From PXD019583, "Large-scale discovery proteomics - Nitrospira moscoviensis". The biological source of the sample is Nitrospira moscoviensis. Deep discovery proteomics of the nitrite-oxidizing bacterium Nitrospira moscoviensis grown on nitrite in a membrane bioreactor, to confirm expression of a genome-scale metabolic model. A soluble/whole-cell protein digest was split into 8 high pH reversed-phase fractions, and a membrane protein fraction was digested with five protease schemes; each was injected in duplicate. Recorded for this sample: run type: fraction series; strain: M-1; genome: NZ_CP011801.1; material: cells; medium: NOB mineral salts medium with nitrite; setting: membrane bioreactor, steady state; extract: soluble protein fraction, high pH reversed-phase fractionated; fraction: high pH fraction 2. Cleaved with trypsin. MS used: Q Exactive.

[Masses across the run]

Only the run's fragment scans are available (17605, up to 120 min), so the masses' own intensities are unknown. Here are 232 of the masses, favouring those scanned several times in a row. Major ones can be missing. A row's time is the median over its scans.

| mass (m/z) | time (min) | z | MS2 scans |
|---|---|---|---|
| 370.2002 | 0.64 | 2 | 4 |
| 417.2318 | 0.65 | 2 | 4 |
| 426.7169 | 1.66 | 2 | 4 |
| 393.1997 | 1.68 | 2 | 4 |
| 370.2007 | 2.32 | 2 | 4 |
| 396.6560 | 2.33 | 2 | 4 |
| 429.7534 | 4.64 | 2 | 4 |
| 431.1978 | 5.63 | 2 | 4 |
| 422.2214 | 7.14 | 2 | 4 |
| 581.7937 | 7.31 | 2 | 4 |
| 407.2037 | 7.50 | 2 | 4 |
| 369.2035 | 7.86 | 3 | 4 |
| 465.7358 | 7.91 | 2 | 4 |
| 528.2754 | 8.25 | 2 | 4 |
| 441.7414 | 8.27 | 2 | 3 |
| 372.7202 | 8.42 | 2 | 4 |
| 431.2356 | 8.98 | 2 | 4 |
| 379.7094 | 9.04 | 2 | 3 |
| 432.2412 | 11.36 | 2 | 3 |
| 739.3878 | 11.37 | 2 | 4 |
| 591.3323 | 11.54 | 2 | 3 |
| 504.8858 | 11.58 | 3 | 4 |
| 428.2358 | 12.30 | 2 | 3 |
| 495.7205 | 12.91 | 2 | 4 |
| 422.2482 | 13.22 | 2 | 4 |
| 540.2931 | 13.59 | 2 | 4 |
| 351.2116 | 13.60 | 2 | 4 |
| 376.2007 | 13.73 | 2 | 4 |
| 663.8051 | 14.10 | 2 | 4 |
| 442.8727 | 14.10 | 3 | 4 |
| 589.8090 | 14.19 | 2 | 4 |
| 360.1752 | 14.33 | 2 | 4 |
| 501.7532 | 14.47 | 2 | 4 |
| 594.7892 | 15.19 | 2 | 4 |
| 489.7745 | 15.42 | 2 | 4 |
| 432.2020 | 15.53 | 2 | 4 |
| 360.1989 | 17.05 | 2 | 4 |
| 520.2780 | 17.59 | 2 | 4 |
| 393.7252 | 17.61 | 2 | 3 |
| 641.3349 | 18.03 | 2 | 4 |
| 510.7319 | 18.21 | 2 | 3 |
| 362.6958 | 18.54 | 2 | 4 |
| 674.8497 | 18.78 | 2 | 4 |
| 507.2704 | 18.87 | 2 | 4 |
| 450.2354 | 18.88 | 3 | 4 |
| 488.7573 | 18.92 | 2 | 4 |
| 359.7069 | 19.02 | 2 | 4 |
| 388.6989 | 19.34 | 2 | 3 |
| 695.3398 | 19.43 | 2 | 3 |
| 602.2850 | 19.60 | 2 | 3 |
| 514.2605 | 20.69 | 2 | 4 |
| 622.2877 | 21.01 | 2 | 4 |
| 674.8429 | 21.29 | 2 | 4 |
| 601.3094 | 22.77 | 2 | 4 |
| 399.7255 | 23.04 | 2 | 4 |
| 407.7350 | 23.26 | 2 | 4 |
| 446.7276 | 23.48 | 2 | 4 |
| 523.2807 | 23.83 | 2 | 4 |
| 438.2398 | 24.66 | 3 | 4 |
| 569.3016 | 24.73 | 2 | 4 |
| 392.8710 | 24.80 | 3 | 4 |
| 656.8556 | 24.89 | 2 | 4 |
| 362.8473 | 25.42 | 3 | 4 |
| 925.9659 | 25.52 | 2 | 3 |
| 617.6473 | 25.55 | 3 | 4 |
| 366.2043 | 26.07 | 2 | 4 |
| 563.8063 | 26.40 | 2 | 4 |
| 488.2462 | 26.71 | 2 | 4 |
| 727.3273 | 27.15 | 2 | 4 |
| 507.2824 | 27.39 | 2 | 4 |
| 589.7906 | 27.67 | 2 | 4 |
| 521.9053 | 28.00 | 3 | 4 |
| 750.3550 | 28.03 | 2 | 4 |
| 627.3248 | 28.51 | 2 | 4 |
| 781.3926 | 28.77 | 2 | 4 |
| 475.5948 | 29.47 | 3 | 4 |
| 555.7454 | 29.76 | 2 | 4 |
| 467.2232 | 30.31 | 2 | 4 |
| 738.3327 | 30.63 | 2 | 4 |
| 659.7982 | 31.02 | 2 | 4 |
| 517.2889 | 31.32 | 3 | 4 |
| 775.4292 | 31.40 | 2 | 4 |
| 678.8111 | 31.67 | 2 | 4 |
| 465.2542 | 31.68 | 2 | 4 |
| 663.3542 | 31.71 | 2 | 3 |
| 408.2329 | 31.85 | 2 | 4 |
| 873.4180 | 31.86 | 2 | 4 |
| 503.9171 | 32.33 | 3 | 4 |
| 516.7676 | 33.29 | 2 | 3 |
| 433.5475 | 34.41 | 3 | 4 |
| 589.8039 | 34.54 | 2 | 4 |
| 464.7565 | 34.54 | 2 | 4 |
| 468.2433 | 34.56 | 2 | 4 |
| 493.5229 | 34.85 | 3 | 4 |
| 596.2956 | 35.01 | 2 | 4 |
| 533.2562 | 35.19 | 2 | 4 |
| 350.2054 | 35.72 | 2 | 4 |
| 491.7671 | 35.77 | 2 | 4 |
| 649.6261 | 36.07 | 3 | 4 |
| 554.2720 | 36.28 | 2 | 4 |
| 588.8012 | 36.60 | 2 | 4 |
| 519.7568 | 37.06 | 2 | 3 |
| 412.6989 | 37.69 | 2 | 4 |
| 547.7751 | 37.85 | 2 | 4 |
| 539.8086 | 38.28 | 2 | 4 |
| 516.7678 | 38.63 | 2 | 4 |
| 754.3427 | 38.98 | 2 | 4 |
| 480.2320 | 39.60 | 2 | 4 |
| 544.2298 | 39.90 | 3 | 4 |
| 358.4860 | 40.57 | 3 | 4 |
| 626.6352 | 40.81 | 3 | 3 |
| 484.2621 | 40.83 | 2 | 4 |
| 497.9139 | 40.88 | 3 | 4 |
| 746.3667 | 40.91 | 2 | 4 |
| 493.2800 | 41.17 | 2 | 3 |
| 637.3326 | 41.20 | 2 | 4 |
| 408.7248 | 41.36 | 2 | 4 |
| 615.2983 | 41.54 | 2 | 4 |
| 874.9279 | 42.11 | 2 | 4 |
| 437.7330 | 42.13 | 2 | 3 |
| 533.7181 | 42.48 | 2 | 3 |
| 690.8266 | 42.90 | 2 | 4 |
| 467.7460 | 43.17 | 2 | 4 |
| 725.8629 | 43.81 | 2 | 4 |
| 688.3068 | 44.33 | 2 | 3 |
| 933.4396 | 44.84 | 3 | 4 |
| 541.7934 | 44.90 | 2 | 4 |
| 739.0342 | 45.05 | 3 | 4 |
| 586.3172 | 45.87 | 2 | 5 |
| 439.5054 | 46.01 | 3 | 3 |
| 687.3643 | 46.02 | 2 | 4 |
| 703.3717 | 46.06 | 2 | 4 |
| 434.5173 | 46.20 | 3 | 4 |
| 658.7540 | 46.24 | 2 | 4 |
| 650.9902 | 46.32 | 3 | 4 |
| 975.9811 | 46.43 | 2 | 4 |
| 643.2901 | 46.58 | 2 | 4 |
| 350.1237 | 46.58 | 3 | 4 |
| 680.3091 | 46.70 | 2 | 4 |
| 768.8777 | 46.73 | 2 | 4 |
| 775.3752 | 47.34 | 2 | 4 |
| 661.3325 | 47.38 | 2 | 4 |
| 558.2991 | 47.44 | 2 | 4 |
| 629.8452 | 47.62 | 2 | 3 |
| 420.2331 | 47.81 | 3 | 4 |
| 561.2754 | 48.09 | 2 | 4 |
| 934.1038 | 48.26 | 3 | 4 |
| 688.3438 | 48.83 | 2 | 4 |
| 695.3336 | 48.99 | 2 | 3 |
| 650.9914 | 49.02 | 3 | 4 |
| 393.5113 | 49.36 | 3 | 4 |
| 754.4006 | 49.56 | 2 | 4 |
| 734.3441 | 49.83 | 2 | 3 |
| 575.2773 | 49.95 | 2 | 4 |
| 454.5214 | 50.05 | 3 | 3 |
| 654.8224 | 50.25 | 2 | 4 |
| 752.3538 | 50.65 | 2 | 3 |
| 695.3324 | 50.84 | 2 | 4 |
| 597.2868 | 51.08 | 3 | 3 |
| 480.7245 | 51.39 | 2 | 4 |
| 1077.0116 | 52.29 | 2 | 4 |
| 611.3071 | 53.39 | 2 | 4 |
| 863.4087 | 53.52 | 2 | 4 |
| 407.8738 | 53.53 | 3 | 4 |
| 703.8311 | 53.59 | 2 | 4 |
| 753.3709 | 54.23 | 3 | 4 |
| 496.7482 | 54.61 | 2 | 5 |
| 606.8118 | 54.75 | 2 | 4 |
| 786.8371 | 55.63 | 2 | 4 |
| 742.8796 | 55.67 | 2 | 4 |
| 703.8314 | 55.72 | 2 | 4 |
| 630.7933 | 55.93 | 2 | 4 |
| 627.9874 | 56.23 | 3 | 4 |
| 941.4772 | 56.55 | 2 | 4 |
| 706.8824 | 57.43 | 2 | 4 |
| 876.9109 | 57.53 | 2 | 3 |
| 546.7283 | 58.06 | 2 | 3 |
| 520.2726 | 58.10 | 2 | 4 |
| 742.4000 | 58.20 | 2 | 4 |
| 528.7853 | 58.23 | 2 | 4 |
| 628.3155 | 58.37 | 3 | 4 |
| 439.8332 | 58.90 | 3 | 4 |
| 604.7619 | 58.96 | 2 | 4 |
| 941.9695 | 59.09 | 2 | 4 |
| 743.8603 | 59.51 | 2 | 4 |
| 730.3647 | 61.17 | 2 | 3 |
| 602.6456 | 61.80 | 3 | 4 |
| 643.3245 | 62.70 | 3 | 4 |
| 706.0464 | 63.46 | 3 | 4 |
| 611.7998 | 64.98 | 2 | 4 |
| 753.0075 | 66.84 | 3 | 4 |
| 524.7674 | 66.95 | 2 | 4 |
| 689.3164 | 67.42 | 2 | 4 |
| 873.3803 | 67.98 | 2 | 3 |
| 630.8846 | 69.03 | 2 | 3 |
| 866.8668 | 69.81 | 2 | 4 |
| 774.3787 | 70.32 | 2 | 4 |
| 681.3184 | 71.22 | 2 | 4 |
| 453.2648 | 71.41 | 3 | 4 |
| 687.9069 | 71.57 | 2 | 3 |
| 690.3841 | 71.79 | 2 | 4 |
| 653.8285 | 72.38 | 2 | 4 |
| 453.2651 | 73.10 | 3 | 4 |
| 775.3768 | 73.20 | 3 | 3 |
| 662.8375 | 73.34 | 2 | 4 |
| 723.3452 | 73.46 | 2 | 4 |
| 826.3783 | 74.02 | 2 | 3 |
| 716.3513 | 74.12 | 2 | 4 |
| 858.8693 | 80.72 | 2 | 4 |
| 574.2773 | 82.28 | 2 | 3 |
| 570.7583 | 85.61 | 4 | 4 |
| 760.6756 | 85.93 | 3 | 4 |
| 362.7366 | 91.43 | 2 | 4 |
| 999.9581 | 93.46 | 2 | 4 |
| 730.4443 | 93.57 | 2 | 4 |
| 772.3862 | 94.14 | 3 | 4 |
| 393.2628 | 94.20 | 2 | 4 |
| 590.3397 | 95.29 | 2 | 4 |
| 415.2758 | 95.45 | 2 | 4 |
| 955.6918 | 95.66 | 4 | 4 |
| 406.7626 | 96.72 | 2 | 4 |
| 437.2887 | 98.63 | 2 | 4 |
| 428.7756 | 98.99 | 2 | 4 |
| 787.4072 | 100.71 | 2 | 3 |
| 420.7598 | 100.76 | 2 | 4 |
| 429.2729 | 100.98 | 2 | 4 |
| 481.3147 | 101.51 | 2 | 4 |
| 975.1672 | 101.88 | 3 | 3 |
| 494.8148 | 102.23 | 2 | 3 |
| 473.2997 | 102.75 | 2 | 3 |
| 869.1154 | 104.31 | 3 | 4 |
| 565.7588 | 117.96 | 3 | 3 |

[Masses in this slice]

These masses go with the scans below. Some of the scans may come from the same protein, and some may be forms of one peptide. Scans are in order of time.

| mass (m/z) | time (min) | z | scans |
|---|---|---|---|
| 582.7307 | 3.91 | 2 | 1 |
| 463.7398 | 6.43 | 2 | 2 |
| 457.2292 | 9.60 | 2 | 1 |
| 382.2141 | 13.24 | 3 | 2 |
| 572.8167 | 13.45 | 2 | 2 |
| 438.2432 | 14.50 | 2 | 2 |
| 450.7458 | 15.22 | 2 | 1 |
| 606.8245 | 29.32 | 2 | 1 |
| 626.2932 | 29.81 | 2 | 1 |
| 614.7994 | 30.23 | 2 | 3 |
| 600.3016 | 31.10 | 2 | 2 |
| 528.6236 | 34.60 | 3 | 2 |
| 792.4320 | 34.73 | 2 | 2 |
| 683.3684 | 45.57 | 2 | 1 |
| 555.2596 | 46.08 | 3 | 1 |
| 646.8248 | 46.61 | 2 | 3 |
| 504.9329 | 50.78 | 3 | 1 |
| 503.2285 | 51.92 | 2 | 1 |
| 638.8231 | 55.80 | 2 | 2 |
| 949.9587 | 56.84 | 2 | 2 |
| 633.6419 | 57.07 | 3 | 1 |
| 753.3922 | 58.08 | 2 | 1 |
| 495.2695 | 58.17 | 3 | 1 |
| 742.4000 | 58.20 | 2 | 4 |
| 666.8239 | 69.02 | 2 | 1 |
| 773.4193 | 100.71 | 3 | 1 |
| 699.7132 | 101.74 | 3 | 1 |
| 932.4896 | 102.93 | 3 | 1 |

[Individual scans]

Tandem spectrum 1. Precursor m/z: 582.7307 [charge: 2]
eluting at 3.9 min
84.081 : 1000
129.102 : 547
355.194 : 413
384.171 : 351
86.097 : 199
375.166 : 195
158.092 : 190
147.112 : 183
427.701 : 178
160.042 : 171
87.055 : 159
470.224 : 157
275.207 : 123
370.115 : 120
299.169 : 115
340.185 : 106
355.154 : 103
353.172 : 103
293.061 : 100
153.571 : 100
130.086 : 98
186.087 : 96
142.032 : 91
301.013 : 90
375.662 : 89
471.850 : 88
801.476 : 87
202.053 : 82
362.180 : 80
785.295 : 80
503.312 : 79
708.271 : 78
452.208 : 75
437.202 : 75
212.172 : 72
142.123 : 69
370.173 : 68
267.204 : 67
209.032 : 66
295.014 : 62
Candidate: unassigned

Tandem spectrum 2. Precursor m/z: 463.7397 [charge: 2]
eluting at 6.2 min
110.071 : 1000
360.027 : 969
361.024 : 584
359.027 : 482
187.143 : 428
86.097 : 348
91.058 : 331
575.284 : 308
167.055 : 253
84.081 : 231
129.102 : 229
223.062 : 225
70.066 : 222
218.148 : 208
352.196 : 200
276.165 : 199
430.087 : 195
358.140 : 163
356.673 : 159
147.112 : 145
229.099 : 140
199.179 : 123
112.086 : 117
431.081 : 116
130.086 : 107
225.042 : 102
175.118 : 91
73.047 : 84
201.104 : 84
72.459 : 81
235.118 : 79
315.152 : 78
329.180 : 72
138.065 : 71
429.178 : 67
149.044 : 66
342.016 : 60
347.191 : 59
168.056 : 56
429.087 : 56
Candidate: TLHPMEAK (99%)
Protein: Tyrosine--tRNA ligase (tyrS, A0A0K2GCB0)
Ions assigned:
- 110.07: H immonium
- 187.14: a_2
- 86.10: L/I immonium
- 575.28: y_5
- 84.08: K-17 immonium
- 129.10: y_1-18
- 70.07: P immonium
- 218.15: y_2
- 352.20: b_3
- 358.14: internal PME
- 356.67: y_6^2+
- 147.11: y_1
- 130.09: y_1-17
- 329.18: y_3-18
- 429.18: internal PMEA
- 347.19: y_3

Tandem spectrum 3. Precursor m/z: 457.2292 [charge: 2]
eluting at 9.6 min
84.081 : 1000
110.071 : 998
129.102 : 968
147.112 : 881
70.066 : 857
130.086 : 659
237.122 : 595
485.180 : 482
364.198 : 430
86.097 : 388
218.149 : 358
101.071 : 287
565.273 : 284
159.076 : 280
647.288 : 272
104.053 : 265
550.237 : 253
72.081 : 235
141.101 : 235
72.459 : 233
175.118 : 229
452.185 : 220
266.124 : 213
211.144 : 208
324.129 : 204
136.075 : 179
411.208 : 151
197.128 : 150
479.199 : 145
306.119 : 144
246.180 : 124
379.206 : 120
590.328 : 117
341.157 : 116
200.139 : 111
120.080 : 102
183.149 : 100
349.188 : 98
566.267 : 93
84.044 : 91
Candidate: DAHQLMAK (99%)
Protein: Inosine-5'-monophosphate dehydrogenase (guaB, A0A0K2G9X3)
Ions assigned:
- 84.08: K-17 immonium
- 110.07: H immonium
- 129.10: y_1-18
- 147.11: y_1
- 130.09: y_1-17
- 364.20: y_6^2+
- 86.10: L/I immonium
- 218.15: y_2
- 101.07: Q immonium
- 565.27: b_5
- 159.08: a_2
- 104.05: M immonium
- 452.19: b_4
- 266.12: internal HQ
- 324.13: b_3
- 306.12: b_3-18
- 379.21: internal HQL
- 590.33: y_5
- 200.14: y_2-18
- 349.19: y_3
- 84.04: Q-17 immonium

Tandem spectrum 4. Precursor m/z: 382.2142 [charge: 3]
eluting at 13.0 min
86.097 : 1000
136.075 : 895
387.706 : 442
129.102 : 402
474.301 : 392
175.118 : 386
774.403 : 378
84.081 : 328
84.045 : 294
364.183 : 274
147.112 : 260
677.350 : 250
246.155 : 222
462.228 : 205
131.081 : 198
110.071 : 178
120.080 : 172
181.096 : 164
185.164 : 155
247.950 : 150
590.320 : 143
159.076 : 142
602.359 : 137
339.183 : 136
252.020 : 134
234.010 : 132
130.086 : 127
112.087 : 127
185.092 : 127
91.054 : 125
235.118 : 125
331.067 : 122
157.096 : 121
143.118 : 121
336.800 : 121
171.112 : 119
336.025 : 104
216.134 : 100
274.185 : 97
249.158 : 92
Candidate: TGLVPSKSEAR (99%)
Protein: Tyrosine--tRNA ligase (tyrS, A0A0K2GCB0)
Ions assigned:
- 86.10: L/I immonium
- 387.71: y_7^2+
- 175.12: y_1
- 774.40: y_7
- 84.08: K-17 immonium
- 84.05: E-18 immonium
- 677.35: y_6
- 246.16: y_2
- 462.23: y_4
- 131.08: a_2
- 590.32: y_5
- 159.08: b_2
- 339.18: y_6^2+
- 112.09: R-17 immonium

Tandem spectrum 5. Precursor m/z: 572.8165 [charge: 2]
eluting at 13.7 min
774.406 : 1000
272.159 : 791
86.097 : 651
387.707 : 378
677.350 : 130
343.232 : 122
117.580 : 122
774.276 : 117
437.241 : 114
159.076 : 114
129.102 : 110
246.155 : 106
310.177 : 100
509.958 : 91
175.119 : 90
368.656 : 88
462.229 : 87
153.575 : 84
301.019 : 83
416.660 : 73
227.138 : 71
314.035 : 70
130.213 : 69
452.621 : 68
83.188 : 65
Same neutral mass as scan 4, in a different charge state. Shared peaks include scan 4's b_2, y_1, y_2, y_4, y_6, y_7 and y_7^2+.
Candidate: TGLVPSKSEAR (99%)
Protein: Tyrosine--tRNA ligase (tyrS, A0A0K2GCB0)
Ions assigned:
- 774.41: y_7
- 272.16: b_3
- 86.10: L/I immonium
- 387.71: y_7^2+
- 677.35: y_6
- 437.24: y_8^2+
- 159.08: b_2
- 246.16: y_2
- 175.12: y_1
- 462.23: y_4

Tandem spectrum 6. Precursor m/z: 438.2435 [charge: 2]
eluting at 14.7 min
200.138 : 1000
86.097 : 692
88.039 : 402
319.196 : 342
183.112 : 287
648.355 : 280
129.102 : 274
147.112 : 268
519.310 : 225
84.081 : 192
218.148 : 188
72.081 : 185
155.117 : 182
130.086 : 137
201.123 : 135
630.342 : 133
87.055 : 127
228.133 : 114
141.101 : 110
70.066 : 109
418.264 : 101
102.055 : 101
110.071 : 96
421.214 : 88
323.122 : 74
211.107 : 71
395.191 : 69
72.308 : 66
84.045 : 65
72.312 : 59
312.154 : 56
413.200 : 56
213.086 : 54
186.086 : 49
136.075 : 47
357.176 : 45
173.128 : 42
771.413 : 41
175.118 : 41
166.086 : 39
Candidate: NLETVTAK (99%)
Protein: Putative N-carbamoyl-D-amino acid hydrolase (NITMOv2_3595, A0A0K2GHA1)
Ions assigned:
- 200.14: a_2
- 86.10: L/I immonium
- 319.20: y_3
- 648.36: y_6
- 129.10: y_1-18
- 147.11: y_1
- 519.31: y_5
- 84.08: K-17 immonium
- 218.15: y_2
- 72.08: V immonium
- 130.09: y_1-17
- 201.12: y_2-17
- 630.34: y_6-18
- 87.06: a_1
- 228.13: b_2
- 418.26: y_4
- 102.06: E immonium
- 211.11: b_2-17
- 84.05: E-18 immonium
- 357.18: b_3

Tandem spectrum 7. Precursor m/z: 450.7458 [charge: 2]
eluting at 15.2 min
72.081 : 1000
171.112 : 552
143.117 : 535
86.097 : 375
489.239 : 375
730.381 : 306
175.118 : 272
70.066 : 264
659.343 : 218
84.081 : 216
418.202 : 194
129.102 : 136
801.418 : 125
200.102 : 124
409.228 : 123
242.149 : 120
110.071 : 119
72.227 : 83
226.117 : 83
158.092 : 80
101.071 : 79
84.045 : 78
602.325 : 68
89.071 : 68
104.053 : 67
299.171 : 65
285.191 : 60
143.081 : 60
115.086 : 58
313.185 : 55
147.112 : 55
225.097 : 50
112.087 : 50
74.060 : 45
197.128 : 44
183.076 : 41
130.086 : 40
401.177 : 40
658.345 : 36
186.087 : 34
Candidate: VAAGLAGGER (99%)
Protein: 6-phosphofructokinase (NITMOv2_1057, A0A0K2G961)
Ions assigned:
- 72.08: V immonium
- 171.11: b_2
- 143.12: a_2
- 86.10: L/I immonium
- 489.24: y_5
- 730.38: y_8
- 175.12: y_1
- 659.34: y_7
- 418.20: y_4
- 801.42: y_9
- 200.10: internal AAG
- 242.15: b_3
- 158.09: y_1-17
- 84.05: E-18 immonium
- 602.33: y_6
- 299.17: b_4
- 143.08: internal AA
- 115.09: internal AA-28
- 313.19: internal AAGL
- 112.09: R-17 immonium
- 401.18: y_4-17
- 186.09: internal AGG

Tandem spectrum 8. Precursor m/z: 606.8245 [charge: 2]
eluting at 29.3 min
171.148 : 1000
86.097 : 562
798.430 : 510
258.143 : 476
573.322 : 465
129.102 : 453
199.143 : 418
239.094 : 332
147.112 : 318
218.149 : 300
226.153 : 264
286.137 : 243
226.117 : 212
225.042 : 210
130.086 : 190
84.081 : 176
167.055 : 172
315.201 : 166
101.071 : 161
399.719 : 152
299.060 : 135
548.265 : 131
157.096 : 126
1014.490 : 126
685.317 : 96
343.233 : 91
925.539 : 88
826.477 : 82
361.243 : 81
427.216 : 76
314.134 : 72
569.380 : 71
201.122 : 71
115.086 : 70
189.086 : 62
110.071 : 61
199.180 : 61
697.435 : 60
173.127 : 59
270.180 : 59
Candidate: VVTDPQPDTLK (99%)
Protein: Magnesium transport protein CorA (corA, A0A0K2GKM9)
Ions assigned:
- 171.15: a_2
- 86.10: L/I immonium
- 798.43: y_7
- 573.32: y_5
- 129.10: y_1-18
- 199.14: b_2
- 147.11: y_1
- 226.12: internal PQ
- 130.09: y_1-17
- 84.08: K-17 immonium
- 101.07: Q immonium
- 399.72: y_7^2+
- 343.23: y_3-18
- 361.24: y_3
- 427.22: internal PDTL
- 314.13: internal TDP
- 201.12: internal VT
- 173.13: internal VT-28

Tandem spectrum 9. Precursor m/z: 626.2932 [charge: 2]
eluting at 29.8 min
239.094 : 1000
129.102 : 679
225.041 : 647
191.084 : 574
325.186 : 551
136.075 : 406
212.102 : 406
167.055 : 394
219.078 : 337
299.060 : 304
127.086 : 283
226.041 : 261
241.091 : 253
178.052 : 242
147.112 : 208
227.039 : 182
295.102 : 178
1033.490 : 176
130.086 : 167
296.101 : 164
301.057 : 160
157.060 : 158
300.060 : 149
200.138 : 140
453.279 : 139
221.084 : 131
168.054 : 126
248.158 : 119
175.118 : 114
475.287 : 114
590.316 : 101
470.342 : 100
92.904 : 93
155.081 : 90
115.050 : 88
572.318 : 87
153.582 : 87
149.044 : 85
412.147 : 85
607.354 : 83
Candidate: M[Oxidation]AGGTDIDNITK (90%)
Protein: YjbQ family protein (NITMOv2_0798, A0A0K2G8E6)
Ions assigned:
- 129.10: y_1-18
- 191.08: a_2
- 212.10: b_3-64
- 219.08: b_2
- 147.11: y_1
- 130.09: y_1-17
- 248.16: y_2
- 475.29: y_4
- 590.32: y_5
- 155.08: b_2-64

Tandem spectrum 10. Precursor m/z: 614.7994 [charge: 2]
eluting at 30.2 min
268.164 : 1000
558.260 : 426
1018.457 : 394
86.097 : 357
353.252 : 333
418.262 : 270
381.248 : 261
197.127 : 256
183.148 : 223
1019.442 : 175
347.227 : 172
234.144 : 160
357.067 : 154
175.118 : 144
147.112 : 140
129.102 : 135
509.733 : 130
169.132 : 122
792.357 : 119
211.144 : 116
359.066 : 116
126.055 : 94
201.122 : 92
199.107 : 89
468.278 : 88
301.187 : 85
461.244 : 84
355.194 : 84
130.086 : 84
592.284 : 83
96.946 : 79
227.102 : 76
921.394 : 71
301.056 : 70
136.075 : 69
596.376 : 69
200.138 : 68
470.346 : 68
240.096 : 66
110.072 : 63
Candidate: LPPEEAMGGTAR (99%)
Protein: Solute-binding protein family 3/N-terminal domain-containing protein (NITMOv2_3202, A0A0K2GF71)
Ions assigned:
- 558.26: y_11^2+
- 1018.46: y_10
- 86.10: L/I immonium
- 183.15: a_2
- 175.12: y_1
- 509.73: y_10^2+
- 792.36: y_8
- 211.14: b_2
- 461.24: y_5
- 592.28: y_6
- 921.39: y_9

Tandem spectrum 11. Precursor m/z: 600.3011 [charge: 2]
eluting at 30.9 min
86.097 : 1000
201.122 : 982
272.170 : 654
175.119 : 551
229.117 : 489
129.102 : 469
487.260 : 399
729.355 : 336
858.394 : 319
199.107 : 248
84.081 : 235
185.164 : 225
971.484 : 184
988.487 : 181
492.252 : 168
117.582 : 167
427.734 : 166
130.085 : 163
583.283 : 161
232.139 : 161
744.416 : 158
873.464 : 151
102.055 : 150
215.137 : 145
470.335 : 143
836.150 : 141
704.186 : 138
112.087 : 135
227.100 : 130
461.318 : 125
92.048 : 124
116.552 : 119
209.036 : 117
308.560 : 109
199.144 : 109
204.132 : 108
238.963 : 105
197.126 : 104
Candidate: DILEQNPNTR (99%)
Protein: Transcriptional regulatory protein DevR (DosR) (devR, A0A0K2G6X7)
Ions assigned:
- 86.10: L/I immonium
- 201.12: a_2
- 175.12: y_1
- 229.12: b_2
- 487.26: y_4
- 729.36: y_6
- 858.39: y_7
- 971.48: y_8
- 583.28: y_5-18
- 102.06: E immonium
- 112.09: R-17 immonium

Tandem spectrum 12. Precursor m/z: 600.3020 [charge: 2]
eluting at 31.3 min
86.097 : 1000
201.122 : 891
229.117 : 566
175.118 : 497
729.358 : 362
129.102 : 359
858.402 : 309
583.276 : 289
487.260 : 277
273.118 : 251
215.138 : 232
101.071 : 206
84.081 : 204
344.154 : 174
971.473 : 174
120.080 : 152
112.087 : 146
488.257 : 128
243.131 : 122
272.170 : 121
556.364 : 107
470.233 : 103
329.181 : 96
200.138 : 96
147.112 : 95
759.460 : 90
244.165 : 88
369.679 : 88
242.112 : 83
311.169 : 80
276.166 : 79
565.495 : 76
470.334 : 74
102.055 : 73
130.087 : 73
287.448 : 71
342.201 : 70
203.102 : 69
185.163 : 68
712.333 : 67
Same precursor as scan 11 and at about the same time. Shared peaks include that scan's b_2, y_1, y_4, y_6 and y_7.
Candidate: DILEQNPNTR (99%)
Protein: Transcriptional regulatory protein DevR (DosR) (devR, A0A0K2G6X7)
Ions assigned:
- 86.10: L/I immonium
- 201.12: a_2
- 229.12: b_2
- 175.12: y_1
- 729.36: y_6
- 858.40: y_7
- 487.26: y_4
- 215.14: internal LE-28
- 101.07: Q immonium
- 112.09: R-17 immonium
- 243.13: internal LE
- 470.23: y_4-17
- 276.17: y_2
- 102.06: E immonium
- 342.20: b_3
- 712.33: y_6-17

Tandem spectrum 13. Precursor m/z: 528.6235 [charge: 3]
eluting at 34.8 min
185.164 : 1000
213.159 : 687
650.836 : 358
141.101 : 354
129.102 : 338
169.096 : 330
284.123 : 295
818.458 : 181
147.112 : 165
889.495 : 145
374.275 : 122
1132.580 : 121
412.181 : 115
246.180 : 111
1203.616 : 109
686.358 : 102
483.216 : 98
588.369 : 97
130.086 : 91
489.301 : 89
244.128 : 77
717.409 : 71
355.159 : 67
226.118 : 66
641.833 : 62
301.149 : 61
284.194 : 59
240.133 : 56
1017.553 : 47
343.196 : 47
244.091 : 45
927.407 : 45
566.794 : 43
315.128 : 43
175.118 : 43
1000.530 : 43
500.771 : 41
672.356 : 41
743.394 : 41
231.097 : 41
Candidate: VLAPADQATEVDKVK (99%)
Protein: Inosine-5'-monophosphate dehydrogenase (guaB, A0A0K2G9X3)
Ions assigned:
- 185.16: a_2
- 213.16: b_2
- 650.84: y_12^2+
- 141.10: internal AP-28
- 129.10: y_1-18
- 169.10: internal AP
- 284.12: internal PAD
- 818.46: y_7
- 147.11: y_1
- 889.50: y_8
- 374.28: y_3
- 1132.58: y_10
- 412.18: internal PADQ
- 246.18: y_2
- 1203.62: y_11
- 686.36: y_13^2+
- 483.22: internal PADQA
- 588.37: y_5
- 130.09: y_1-17
- 489.30: y_4
- 244.13: internal DK
- 717.41: y_6
- 355.16: internal APAD
- 641.83: y_12-18^2+
- 301.15: internal QAT
- 284.19: b_3
- 240.13: internal APA
- 1017.55: y_9
- 343.20: internal VDK
- 244.09: internal DQ
- 566.79: y_10^2+
- 315.13: internal ADQ
- 1000.53: y_9-17
- 500.77: y_9-17^2+
- 231.10: internal TE

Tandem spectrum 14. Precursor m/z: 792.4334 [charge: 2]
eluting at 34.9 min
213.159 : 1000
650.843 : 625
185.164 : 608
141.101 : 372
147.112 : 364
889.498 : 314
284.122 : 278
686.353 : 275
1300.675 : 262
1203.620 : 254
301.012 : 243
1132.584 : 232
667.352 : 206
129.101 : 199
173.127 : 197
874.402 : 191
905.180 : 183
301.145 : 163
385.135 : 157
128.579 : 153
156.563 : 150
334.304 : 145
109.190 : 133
The same neutral mass as scan 13, at another charge and at about the same time. The peaks in common include that scan's b_2, y_1, y_8, y_10, y_11, y_12^2+ and y_13^2+.
Candidate: VLAPADQATEVDKVK (90%)
Protein: Inosine-5'-monophosphate dehydrogenase (guaB, A0A0K2G9X3)
Ions assigned:
- 213.16: b_2
- 650.84: y_12^2+
- 185.16: a_2
- 147.11: y_1
- 889.50: y_8
- 284.12: internal PAD
- 686.35: y_13^2+
- 1300.68: y_12
- 1203.62: y_11
- 1132.58: y_10
- 129.10: y_1-18

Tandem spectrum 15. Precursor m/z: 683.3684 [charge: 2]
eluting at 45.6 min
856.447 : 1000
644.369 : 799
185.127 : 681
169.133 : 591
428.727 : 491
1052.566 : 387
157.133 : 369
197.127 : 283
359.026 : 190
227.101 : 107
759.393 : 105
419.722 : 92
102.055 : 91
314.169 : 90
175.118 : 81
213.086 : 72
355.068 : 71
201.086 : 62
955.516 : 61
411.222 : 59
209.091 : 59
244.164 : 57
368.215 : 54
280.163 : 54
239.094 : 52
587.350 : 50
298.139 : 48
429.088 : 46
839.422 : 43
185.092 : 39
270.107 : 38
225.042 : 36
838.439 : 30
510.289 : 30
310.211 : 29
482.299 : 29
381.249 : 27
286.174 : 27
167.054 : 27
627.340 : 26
Candidate: LAEPVPDGPTTIR (99%)
Protein: Putative N-carbamoyl-D-amino acid hydrolase (NITMOv2_3595, A0A0K2GHA1)
Ions assigned:
- 856.45: y_8
- 644.37: y_6
- 185.13: b_2
- 169.13: internal PV-28
- 428.73: y_8^2+
- 1052.57: y_10
- 157.13: a_2
- 197.13: internal PV
- 227.10: internal EP
- 759.39: y_7
- 419.72: y_8-18^2+
- 102.06: E immonium
- 314.17: b_3
- 175.12: y_1
- 213.09: internal PD
- 201.09: internal AE
- 955.52: y_9
- 411.22: b_4
- 209.09: internal EP-18
- 587.35: y_5
- 298.14: internal AEP
- 839.42: y_8-17
- 185.09: internal PD-28
- 270.11: internal PDG
- 838.44: y_8-18
- 510.29: b_5
- 286.17: a_3
- 627.34: y_6-17

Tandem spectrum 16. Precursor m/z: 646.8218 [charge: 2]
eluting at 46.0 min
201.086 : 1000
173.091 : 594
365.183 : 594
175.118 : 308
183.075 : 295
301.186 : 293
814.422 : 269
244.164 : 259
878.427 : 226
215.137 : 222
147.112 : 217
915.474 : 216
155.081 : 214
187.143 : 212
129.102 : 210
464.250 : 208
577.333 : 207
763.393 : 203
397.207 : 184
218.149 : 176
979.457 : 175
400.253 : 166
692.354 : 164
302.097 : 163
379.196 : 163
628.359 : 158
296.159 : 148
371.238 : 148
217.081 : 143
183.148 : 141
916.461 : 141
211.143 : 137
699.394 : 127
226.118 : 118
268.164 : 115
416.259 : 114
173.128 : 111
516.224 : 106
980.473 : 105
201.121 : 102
Candidate: EALTDADLVM[Oxidation]AK (99%)
Protein: 3-oxoacyl-[acyl-carrier-protein] synthase 2 (fabF, A0A0K2GCE9)
Ions assigned:
- 201.09: b_2
- 173.09: a_2
- 365.18: y_3
- 183.08: b_2-18
- 301.19: y_3-64
- 814.42: y_8-64
- 878.43: y_8
- 215.14: internal LT
- 147.11: y_1
- 915.47: y_9-64
- 187.14: internal LT-28
- 129.10: y_1-18
- 464.25: y_4
- 577.33: y_5
- 763.39: y_7
- 397.21: b_4-18
- 218.15: y_2
- 979.46: y_9
- 400.25: y_4-64
- 692.35: y_6
- 302.10: internal DAD
- 628.36: y_6-64
- 296.16: b_3-18
- 217.08: internal TD
- 699.39: y_7-64
- 201.12: y_2-17

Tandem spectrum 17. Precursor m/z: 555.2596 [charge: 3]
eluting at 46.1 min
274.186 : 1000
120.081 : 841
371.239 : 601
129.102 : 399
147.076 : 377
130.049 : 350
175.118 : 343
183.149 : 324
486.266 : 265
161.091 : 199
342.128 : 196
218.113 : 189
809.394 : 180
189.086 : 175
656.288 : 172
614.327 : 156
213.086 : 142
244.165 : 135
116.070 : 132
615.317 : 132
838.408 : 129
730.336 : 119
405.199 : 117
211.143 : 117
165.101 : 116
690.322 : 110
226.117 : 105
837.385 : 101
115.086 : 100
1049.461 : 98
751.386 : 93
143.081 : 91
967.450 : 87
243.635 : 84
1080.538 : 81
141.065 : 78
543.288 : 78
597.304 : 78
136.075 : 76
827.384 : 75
Candidate: FQEREFPDEPDVR (99%)
Protein: Tyrosine--tRNA ligase (tyrS, A0A0K2GCB0)
Ions assigned:
- 274.19: y_2
- 120.08: F immonium
- 175.12: y_1
- 486.27: y_4
- 342.13: internal PDE
- 809.39: a_6
- 213.09: internal PD
- 615.32: y_5
- 730.34: y_6
- 405.20: y_7-18^2+
- 690.32: b_5
- 837.39: b_6
- 1049.46: b_8
- 243.64: y_4^2+
- 597.30: y_5-18
- 827.38: y_7
Likely co-fragmented peptide: ADKPEDPATPIIESHAGDPVR, charge 4, m/z 554.53; its peaks: y_3 371.24, y_5 543.29, y_6 614.33, b_6 656.29, y_7 751.39, y_8 838.41, y_9 967.45, y_10 1080.54

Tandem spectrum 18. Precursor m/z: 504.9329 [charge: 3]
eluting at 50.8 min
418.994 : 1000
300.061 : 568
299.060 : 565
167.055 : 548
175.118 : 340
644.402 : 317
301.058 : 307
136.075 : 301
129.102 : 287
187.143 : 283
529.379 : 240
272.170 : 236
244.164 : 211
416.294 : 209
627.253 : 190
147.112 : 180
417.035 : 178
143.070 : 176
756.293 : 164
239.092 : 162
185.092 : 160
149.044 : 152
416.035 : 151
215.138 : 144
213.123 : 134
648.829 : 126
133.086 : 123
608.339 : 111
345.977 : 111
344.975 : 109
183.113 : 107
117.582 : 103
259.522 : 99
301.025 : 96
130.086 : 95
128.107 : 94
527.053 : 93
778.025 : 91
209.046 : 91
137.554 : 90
Candidate: PPSESEELDLLKR (99%)
Protein: Uncharacterized protein (NITMOv2_4335, A0A0K2GIE9)
Ions assigned:
- 175.12: y_1
- 644.40: y_5
- 529.38: y_4
- 416.29: y_3
- 627.25: b_6
- 756.29: b_7

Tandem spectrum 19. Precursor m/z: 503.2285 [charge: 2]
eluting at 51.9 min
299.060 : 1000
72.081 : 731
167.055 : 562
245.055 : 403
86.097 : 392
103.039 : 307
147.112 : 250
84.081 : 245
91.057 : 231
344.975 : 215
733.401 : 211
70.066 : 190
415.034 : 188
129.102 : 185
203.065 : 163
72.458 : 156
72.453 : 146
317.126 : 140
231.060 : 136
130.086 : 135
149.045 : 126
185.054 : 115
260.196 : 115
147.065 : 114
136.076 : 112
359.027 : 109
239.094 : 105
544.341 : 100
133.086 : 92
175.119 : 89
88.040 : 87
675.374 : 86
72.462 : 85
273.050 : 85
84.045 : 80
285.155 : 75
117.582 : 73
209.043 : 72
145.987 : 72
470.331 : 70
Candidate: not identified

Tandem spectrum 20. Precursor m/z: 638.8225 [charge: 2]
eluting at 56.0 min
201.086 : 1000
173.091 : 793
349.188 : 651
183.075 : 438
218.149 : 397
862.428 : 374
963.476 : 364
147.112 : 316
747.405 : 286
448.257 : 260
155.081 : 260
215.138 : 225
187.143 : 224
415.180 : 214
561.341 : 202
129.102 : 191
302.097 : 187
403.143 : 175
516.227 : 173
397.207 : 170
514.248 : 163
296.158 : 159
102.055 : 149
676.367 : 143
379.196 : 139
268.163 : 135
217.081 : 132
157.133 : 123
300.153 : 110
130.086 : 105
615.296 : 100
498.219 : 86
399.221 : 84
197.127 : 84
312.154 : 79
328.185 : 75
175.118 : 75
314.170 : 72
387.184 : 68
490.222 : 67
Compared with scan 16, this peptide measures about 16.00 Da lighter. Shared peaks include scan 16's b_2, y_1 and y_2. Moved by the same mass: scan 16's y_3 to 349.19, y_4 to 448.26, y_5 to 561.34, y_6 to 676.37, y_7 to 747.41.
Candidate: EALTDADLVMAK (99%)
Protein: 3-oxoacyl-[acyl-carrier-protein] synthase 2 (fabF, A0A0K2GCE9)
Ions assigned:
- 201.09: b_2
- 173.09: a_2
- 349.19: y_3
- 183.08: b_2-18
- 218.15: y_2
- 862.43: y_8
- 963.48: y_9
- 147.11: y_1
- 747.41: y_7
- 448.26: y_4
- 215.14: internal LT
- 187.14: internal LT-28
- 415.18: internal DADL
- 561.34: y_5
- 129.10: y_1-18
- 302.10: internal DAD
- 403.14: internal TDAD
- 397.21: b_4-18
- 296.16: b_3-18
- 102.06: a_1
- 676.37: y_6
- 217.08: internal TD
- 300.15: internal ADL
- 130.09: y_1-17
- 399.22: internal ADLV
- 197.13: internal LT-18
- 328.19: internal DLV
- 314.17: b_3

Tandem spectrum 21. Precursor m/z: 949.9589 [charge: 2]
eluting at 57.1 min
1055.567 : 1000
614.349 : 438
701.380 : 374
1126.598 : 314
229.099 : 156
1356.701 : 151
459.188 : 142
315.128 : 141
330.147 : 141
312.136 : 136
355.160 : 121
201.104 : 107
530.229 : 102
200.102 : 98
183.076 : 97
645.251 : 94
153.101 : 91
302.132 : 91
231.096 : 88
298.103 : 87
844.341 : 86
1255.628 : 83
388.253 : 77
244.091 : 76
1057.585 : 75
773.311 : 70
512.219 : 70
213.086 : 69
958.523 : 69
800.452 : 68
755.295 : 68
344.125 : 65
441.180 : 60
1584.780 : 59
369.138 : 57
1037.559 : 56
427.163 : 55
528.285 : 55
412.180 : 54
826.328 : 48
Candidate: AQDPMTEAPSAVSPEQLK (99%)
Protein: Aspartate--tRNA(Asp/Asn) ligase (aspS, A0A0K2GA72)
Ions assigned:
- 1055.57: y_10
- 614.35: y_5
- 701.38: y_6
- 1126.60: y_11
- 229.10: internal PM
- 1356.70: y_13
- 459.19: internal PMTE
- 315.13: b_3
- 330.15: internal PMT
- 312.14: internal PMT-18
- 355.16: internal PEQ
- 201.10: internal PM-28
- 200.10: b_2
- 183.08: b_2-17
- 302.13: internal TEA
- 231.10: internal TE
- 298.10: b_3-17
- 844.34: b_8
- 1255.63: y_12
- 388.25: y_3
- 244.09: internal QD
- 773.31: b_7
- 213.09: internal DP
- 958.52: y_9
- 800.45: y_7
- 755.30: b_7-18
- 344.13: internal DPM
- 1584.78: y_15
- 1037.56: y_10-18
- 528.29: y_10^2+
- 412.18: b_4
- 826.33: b_8-18

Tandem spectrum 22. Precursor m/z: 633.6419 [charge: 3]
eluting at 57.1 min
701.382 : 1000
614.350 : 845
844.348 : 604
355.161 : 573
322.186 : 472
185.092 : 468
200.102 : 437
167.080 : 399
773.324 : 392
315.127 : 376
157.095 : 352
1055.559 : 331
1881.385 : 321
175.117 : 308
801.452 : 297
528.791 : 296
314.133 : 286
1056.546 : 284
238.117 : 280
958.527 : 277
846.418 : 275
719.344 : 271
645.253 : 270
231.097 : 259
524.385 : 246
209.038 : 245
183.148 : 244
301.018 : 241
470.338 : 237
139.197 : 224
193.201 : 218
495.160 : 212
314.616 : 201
The same neutral mass as scan 21, at another charge and at about the same time. Shared peaks include that scan's b_2, b_3, b_7, b_8, y_5, y_6, y_9 and y_10.
Candidate: AQDPMTEAPSAVSPEQLK (90%)
Protein: Aspartate--tRNA(Asp/Asn) ligase (aspS, A0A0K2GA72)
Ions assigned:
- 701.38: y_6
- 614.35: y_5
- 844.35: b_8
- 355.16: internal PEQ
- 200.10: b_2
- 773.32: b_7
- 315.13: b_3
- 1055.56: y_10
- 314.13: internal SPE
- 958.53: y_9

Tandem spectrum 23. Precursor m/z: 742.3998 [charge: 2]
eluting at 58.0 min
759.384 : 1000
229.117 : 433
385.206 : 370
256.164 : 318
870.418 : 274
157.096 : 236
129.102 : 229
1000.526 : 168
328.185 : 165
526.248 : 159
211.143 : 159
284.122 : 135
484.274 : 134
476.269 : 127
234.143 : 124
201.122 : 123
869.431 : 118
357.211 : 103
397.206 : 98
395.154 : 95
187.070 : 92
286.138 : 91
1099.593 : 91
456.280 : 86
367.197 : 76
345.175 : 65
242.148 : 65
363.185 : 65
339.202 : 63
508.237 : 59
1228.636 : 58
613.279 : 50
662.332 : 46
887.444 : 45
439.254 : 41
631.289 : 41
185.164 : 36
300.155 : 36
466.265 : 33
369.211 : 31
Candidate: GVVEVIQPGELESK (99%)
Protein: Tyrosine--tRNA ligase (tyrS, A0A0K2GCB0)
Ions assigned:
- 759.38: y_7
- 229.12: internal VE
- 385.21: b_4
- 256.16: b_3
- 870.42: y_8-17
- 157.10: b_2
- 129.10: a_2
- 1000.53: y_9
- 328.19: internal VVE
- 526.25: internal PGELE
- 284.12: internal PGE
- 484.27: b_5
- 476.27: y_4
- 234.14: y_2
- 201.12: internal VE-28
- 869.43: y_8-18
- 357.21: a_4
- 397.21: internal PGEL
- 187.07: internal GE
- 1099.59: y_10
- 456.28: a_5
- 367.20: b_4-18
- 345.18: y_3-18
- 242.15: internal IQ
- 363.19: y_3
- 339.20: internal IQP
- 1228.64: y_11
- 613.28: internal PGELES
- 662.33: y_6
- 887.44: y_8
- 300.16: internal GEL
- 466.27: b_5-18

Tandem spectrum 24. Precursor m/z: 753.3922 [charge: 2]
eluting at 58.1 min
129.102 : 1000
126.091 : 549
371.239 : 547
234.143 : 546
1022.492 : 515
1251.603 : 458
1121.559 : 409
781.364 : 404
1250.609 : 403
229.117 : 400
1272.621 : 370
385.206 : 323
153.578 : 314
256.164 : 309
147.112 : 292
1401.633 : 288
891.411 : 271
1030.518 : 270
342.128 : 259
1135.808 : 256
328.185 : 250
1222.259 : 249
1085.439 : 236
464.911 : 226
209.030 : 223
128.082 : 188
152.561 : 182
Candidate: GVVEVIQPGELESK with a sodium ion in place of a proton (+21.982 Da); the site is not settled (40%)
Protein: Tyrosine--tRNA ligase (tyrS, A0A0K2GCB0), if the peptide is right
Ions assigned:
- 129.10: a_2
- 234.14: y_2
- 1022.49: y_9
- 1251.60: y_11 isotope
- 1121.56: y_10
- 781.36: y_7
- 1250.61: y_11
- 229.12: internal VE
- 1272.62: b_12
- 385.21: b_4
- 256.16: b_3
- 147.11: y_1
- 891.41: y_8-18
- 1030.52: b_10
- 328.19: internal VVE

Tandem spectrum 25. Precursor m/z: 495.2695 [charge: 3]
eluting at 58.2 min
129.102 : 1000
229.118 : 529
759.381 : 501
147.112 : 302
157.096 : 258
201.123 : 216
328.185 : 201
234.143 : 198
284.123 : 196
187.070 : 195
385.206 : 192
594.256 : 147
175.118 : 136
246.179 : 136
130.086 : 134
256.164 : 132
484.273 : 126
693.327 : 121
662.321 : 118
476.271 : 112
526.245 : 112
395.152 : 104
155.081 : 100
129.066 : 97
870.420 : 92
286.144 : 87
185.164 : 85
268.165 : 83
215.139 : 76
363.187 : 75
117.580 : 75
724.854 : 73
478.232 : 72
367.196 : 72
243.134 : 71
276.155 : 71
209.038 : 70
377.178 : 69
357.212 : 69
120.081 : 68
The same neutral mass as scan 23, at another charge and at about the same time. The peaks in common include scan 23's b_3, b_4, b_5, y_2, y_3, y_4, y_6 and y_7.
Candidate: GVVEVIQPGELESK (99%)
Protein: Tyrosine--tRNA ligase (tyrS, A0A0K2GCB0)
Ions assigned:
- 129.10: a_2
- 229.12: internal VE
- 759.38: y_7
- 147.11: y_1
- 157.10: b_2
- 201.12: internal VE-28
- 328.19: internal VVE
- 234.14: y_2
- 284.12: internal PGE
- 187.07: internal GE
- 385.21: b_4
- 130.09: y_1-17
- 256.16: b_3
- 484.27: b_5
- 662.32: y_6
- 476.27: y_4
- 526.25: internal PGELE
- 155.08: internal PG
- 870.42: y_8-17
- 215.14: internal EL-28
- 363.19: y_3
- 367.20: b_4-18
- 243.13: internal EL
- 357.21: a_4

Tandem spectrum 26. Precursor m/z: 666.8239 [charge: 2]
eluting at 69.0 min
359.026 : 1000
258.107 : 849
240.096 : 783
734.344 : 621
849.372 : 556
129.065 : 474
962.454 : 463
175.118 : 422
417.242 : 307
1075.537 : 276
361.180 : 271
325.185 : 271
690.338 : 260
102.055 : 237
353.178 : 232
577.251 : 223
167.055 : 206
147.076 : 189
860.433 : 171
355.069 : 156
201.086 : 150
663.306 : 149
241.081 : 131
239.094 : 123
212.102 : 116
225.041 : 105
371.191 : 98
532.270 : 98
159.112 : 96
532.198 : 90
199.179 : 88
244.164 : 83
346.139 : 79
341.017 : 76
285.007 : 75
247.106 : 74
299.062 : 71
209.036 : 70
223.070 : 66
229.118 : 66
Candidate: EQILDAMDLER (99%)
Protein: Elongation factor 4 (lepA, A0A0K2GGF0)
Ions assigned:
- 258.11: b_2
- 240.10: b_2-18
- 734.34: y_6
- 849.37: y_7
- 962.45: y_8
- 175.12: y_1
- 417.24: y_3
- 1075.54: y_9
- 102.06: a_1
- 353.18: b_3-18
- 663.31: y_5
- 241.08: b_2-17
- 371.19: b_3
- 532.27: y_4
- 229.12: internal LD

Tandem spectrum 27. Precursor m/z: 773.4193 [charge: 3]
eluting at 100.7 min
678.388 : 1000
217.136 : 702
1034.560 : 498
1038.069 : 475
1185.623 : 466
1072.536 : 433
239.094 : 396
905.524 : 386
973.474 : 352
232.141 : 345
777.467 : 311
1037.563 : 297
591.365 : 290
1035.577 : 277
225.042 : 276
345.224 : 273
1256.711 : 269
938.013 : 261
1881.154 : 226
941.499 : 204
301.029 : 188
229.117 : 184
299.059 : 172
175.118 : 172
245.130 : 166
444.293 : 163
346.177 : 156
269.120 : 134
Candidate: MLTVGERGEVLVEQVSFVLGR (99%)
Protein: Magnesium transport protein CorA (corA, A0A0K2GKM9)
Ions assigned:
- 678.39: y_6
- 217.14: a_2
- 1034.56: y_9
- 1038.07: y_19^2+ isotope
- 1185.62: b_11
- 1072.54: b_10
- 905.52: y_8
- 973.47: b_9
- 232.14: y_2
- 777.47: y_7
- 1037.56: y_19^2+
- 591.37: y_5
- 345.22: y_3
- 229.12: internal EV
- 175.12: y_1
- 245.13: b_2
- 444.29: y_4
- 346.18: b_3

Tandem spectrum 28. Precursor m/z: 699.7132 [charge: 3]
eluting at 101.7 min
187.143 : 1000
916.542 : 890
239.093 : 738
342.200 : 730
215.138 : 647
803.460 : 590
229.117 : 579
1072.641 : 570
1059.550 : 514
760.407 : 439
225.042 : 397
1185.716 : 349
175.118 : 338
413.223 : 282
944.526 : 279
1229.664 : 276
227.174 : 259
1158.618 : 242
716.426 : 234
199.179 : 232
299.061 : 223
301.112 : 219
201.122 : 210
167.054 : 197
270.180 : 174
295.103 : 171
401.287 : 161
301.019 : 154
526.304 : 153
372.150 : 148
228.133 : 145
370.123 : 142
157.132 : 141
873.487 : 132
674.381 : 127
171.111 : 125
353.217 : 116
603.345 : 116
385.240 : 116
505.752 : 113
Candidate: IDILLNGEAVDALSFITHR (99%)
Protein: Elongation factor 4 (lepA, A0A0K2GGF0)
Ions assigned:
- 342.20: b_3
- 229.12: b_2
- 1059.55: y_9
- 760.41: y_6
- 175.12: y_1
- 413.22: y_3
- 944.53: y_8
- 1229.66: y_11
- 1158.62: y_10
- 301.11: internal NGE
- 201.12: a_2
- 526.30: y_4
- 372.15: internal NGEA
- 873.49: y_7
Likely co-fragmented peptide: TIIGVLSISDLLR, charge 2, m/z 700.43; its peaks: b_2 215.14, b_4 385.24, y_3 401.29, y_5 603.35, y_6 716.43, y_7 803.46, y_8 916.54, y_11 1185.72

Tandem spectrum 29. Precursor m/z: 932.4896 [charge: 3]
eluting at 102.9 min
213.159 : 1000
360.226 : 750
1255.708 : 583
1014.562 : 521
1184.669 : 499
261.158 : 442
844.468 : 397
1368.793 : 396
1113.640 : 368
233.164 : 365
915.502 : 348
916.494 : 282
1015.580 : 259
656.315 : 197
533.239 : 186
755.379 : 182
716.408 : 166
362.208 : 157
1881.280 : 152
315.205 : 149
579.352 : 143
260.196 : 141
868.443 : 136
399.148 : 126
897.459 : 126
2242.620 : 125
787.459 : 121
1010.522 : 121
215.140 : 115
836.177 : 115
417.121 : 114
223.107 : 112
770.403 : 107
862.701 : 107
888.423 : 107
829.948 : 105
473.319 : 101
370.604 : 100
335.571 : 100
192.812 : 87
Candidate: VIFLTSYADDDSVLAAVVAGAHGYVLK isolated at M+1 (99%)
Protein: Transcriptional regulatory protein DevR (DosR) (devR, A0A0K2G6X7)
Ions assigned:
- 213.16: b_2
- 360.23: b_3
- 1255.71: y_13
- 1014.56: y_10
- 1184.67: y_12
- 261.16: internal IF
- 844.47: y_8
- 1368.79: y_14
- 1113.64: y_11
- 233.16: internal IF-28
- 915.50: y_9
- 716.41: y_6
- 362.21: internal FLT
- 579.35: y_5
- 260.20: y_2
- 787.46: y_7
- 1010.52: b_9
- 215.14: internal LT
- 417.12: internal ADDD
- 473.32: b_4

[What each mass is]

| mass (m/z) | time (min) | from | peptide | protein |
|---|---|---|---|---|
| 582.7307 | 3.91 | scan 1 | unknown | - |
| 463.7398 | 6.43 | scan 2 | TLHPMEAK | tyrS |
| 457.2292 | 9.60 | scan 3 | DAHQLMAK | guaB |
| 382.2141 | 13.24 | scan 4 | TGLVPSKSEAR | tyrS |
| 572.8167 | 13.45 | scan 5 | TGLVPSKSEAR | tyrS |
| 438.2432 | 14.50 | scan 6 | NLETVTAK | Putative N-carbamoyl-D-amino acid hydrolase (A0A0K2GHA1) |
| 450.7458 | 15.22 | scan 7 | VAAGLAGGER | 6-phosphofructokinase (A0A0K2G961) |
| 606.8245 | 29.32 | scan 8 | VVTDPQPDTLK | corA |
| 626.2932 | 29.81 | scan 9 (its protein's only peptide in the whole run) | M[Oxidation]AGGTDIDNITK | YjbQ family protein (A0A0K2G8E6) (rests on one peptide) |
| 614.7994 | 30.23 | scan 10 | LPPEEAMGGTAR | Solute-binding protein family 3/N-terminal domain-containing protein (A0A0K2GF71) |
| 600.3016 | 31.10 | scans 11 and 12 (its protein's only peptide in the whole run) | DILEQNPNTR | devR (rests on one peptide) |
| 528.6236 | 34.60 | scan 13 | VLAPADQATEVDKVK | guaB |
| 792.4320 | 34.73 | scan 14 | VLAPADQATEVDKVK | guaB |
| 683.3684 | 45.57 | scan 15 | LAEPVPDGPTTIR | Putative N-carbamoyl-D-amino acid hydrolase (A0A0K2GHA1) |
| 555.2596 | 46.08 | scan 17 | FQEREFPDEPDVR | tyrS |
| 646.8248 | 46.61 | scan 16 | EALTDADLVM[Oxidation]AK | fabF |
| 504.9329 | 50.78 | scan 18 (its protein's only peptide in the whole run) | PPSESEELDLLKR | Uncharacterized protein (A0A0K2GIE9) (rests on one peptide) |
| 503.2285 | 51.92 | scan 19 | unknown | - |
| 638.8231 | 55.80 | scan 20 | EALTDADLVMAK | fabF |
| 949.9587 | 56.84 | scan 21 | AQDPMTEAPSAVSPEQLK | aspS |
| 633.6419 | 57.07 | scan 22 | AQDPMTEAPSAVSPEQLK | aspS |
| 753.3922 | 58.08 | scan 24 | GVVEVIQPGELESK + a sodium ion in place of a proton (+21.982 Da) (site open) (only a guess) | tyrS, if the peptide is right |
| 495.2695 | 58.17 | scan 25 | GVVEVIQPGELESK | tyrS |
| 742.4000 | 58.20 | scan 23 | GVVEVIQPGELESK | tyrS |
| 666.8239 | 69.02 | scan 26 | EQILDAMDLER | lepA |
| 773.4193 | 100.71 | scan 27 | MLTVGERGEVLVEQVSFVLGR | corA |
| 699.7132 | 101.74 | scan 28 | IDILLNGEAVDALSFITHR | lepA |
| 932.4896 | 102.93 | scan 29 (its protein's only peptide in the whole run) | VIFLTSYADDDSVLAAVVAGAHGYVLK isolated at M+1 | devR (rests on one peptide) |

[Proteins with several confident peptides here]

- Scans 2, 4, 5, 17, 23 and 25: 4 peptides of Tyrosine--tRNA ligase (tyrS, A0A0K2GCB0). These scans cover residues 14-27, 277-284, 312-324 and 347-357 of its 403 residues. Scan 24 may belong here too.
- Scans 3, 13 and 14: 2 peptides of Inosine-5'-monophosphate dehydrogenase (guaB, A0A0K2G9X3). These scans cover residues 74-88 and 109-116 of its 488 residues.
- Scans 6 and 15: 2 peptides of Putative N-carbamoyl-D-amino acid hydrolase (NITMOv2_3595, A0A0K2GHA1). These scans cover residues 18-25 and 55-67 of its 263 residues.
- Scans 8 and 27: 2 peptides of Magnesium transport protein CorA (corA, A0A0K2GKM9). These scans cover residues 113-133 and 199-209 of its 351 residues.
- Scans 11, 12 and 29: 2 peptides of Transcriptional regulatory protein DevR (DosR) (devR, A0A0K2G6X7). These scans cover residues 75-111 of its 218 residues.
- Scans 26 and 28: 2 peptides of Elongation factor 4 (lepA, A0A0K2GGF0). These scans cover residues 39-49 and 485-503 of its 599 residues.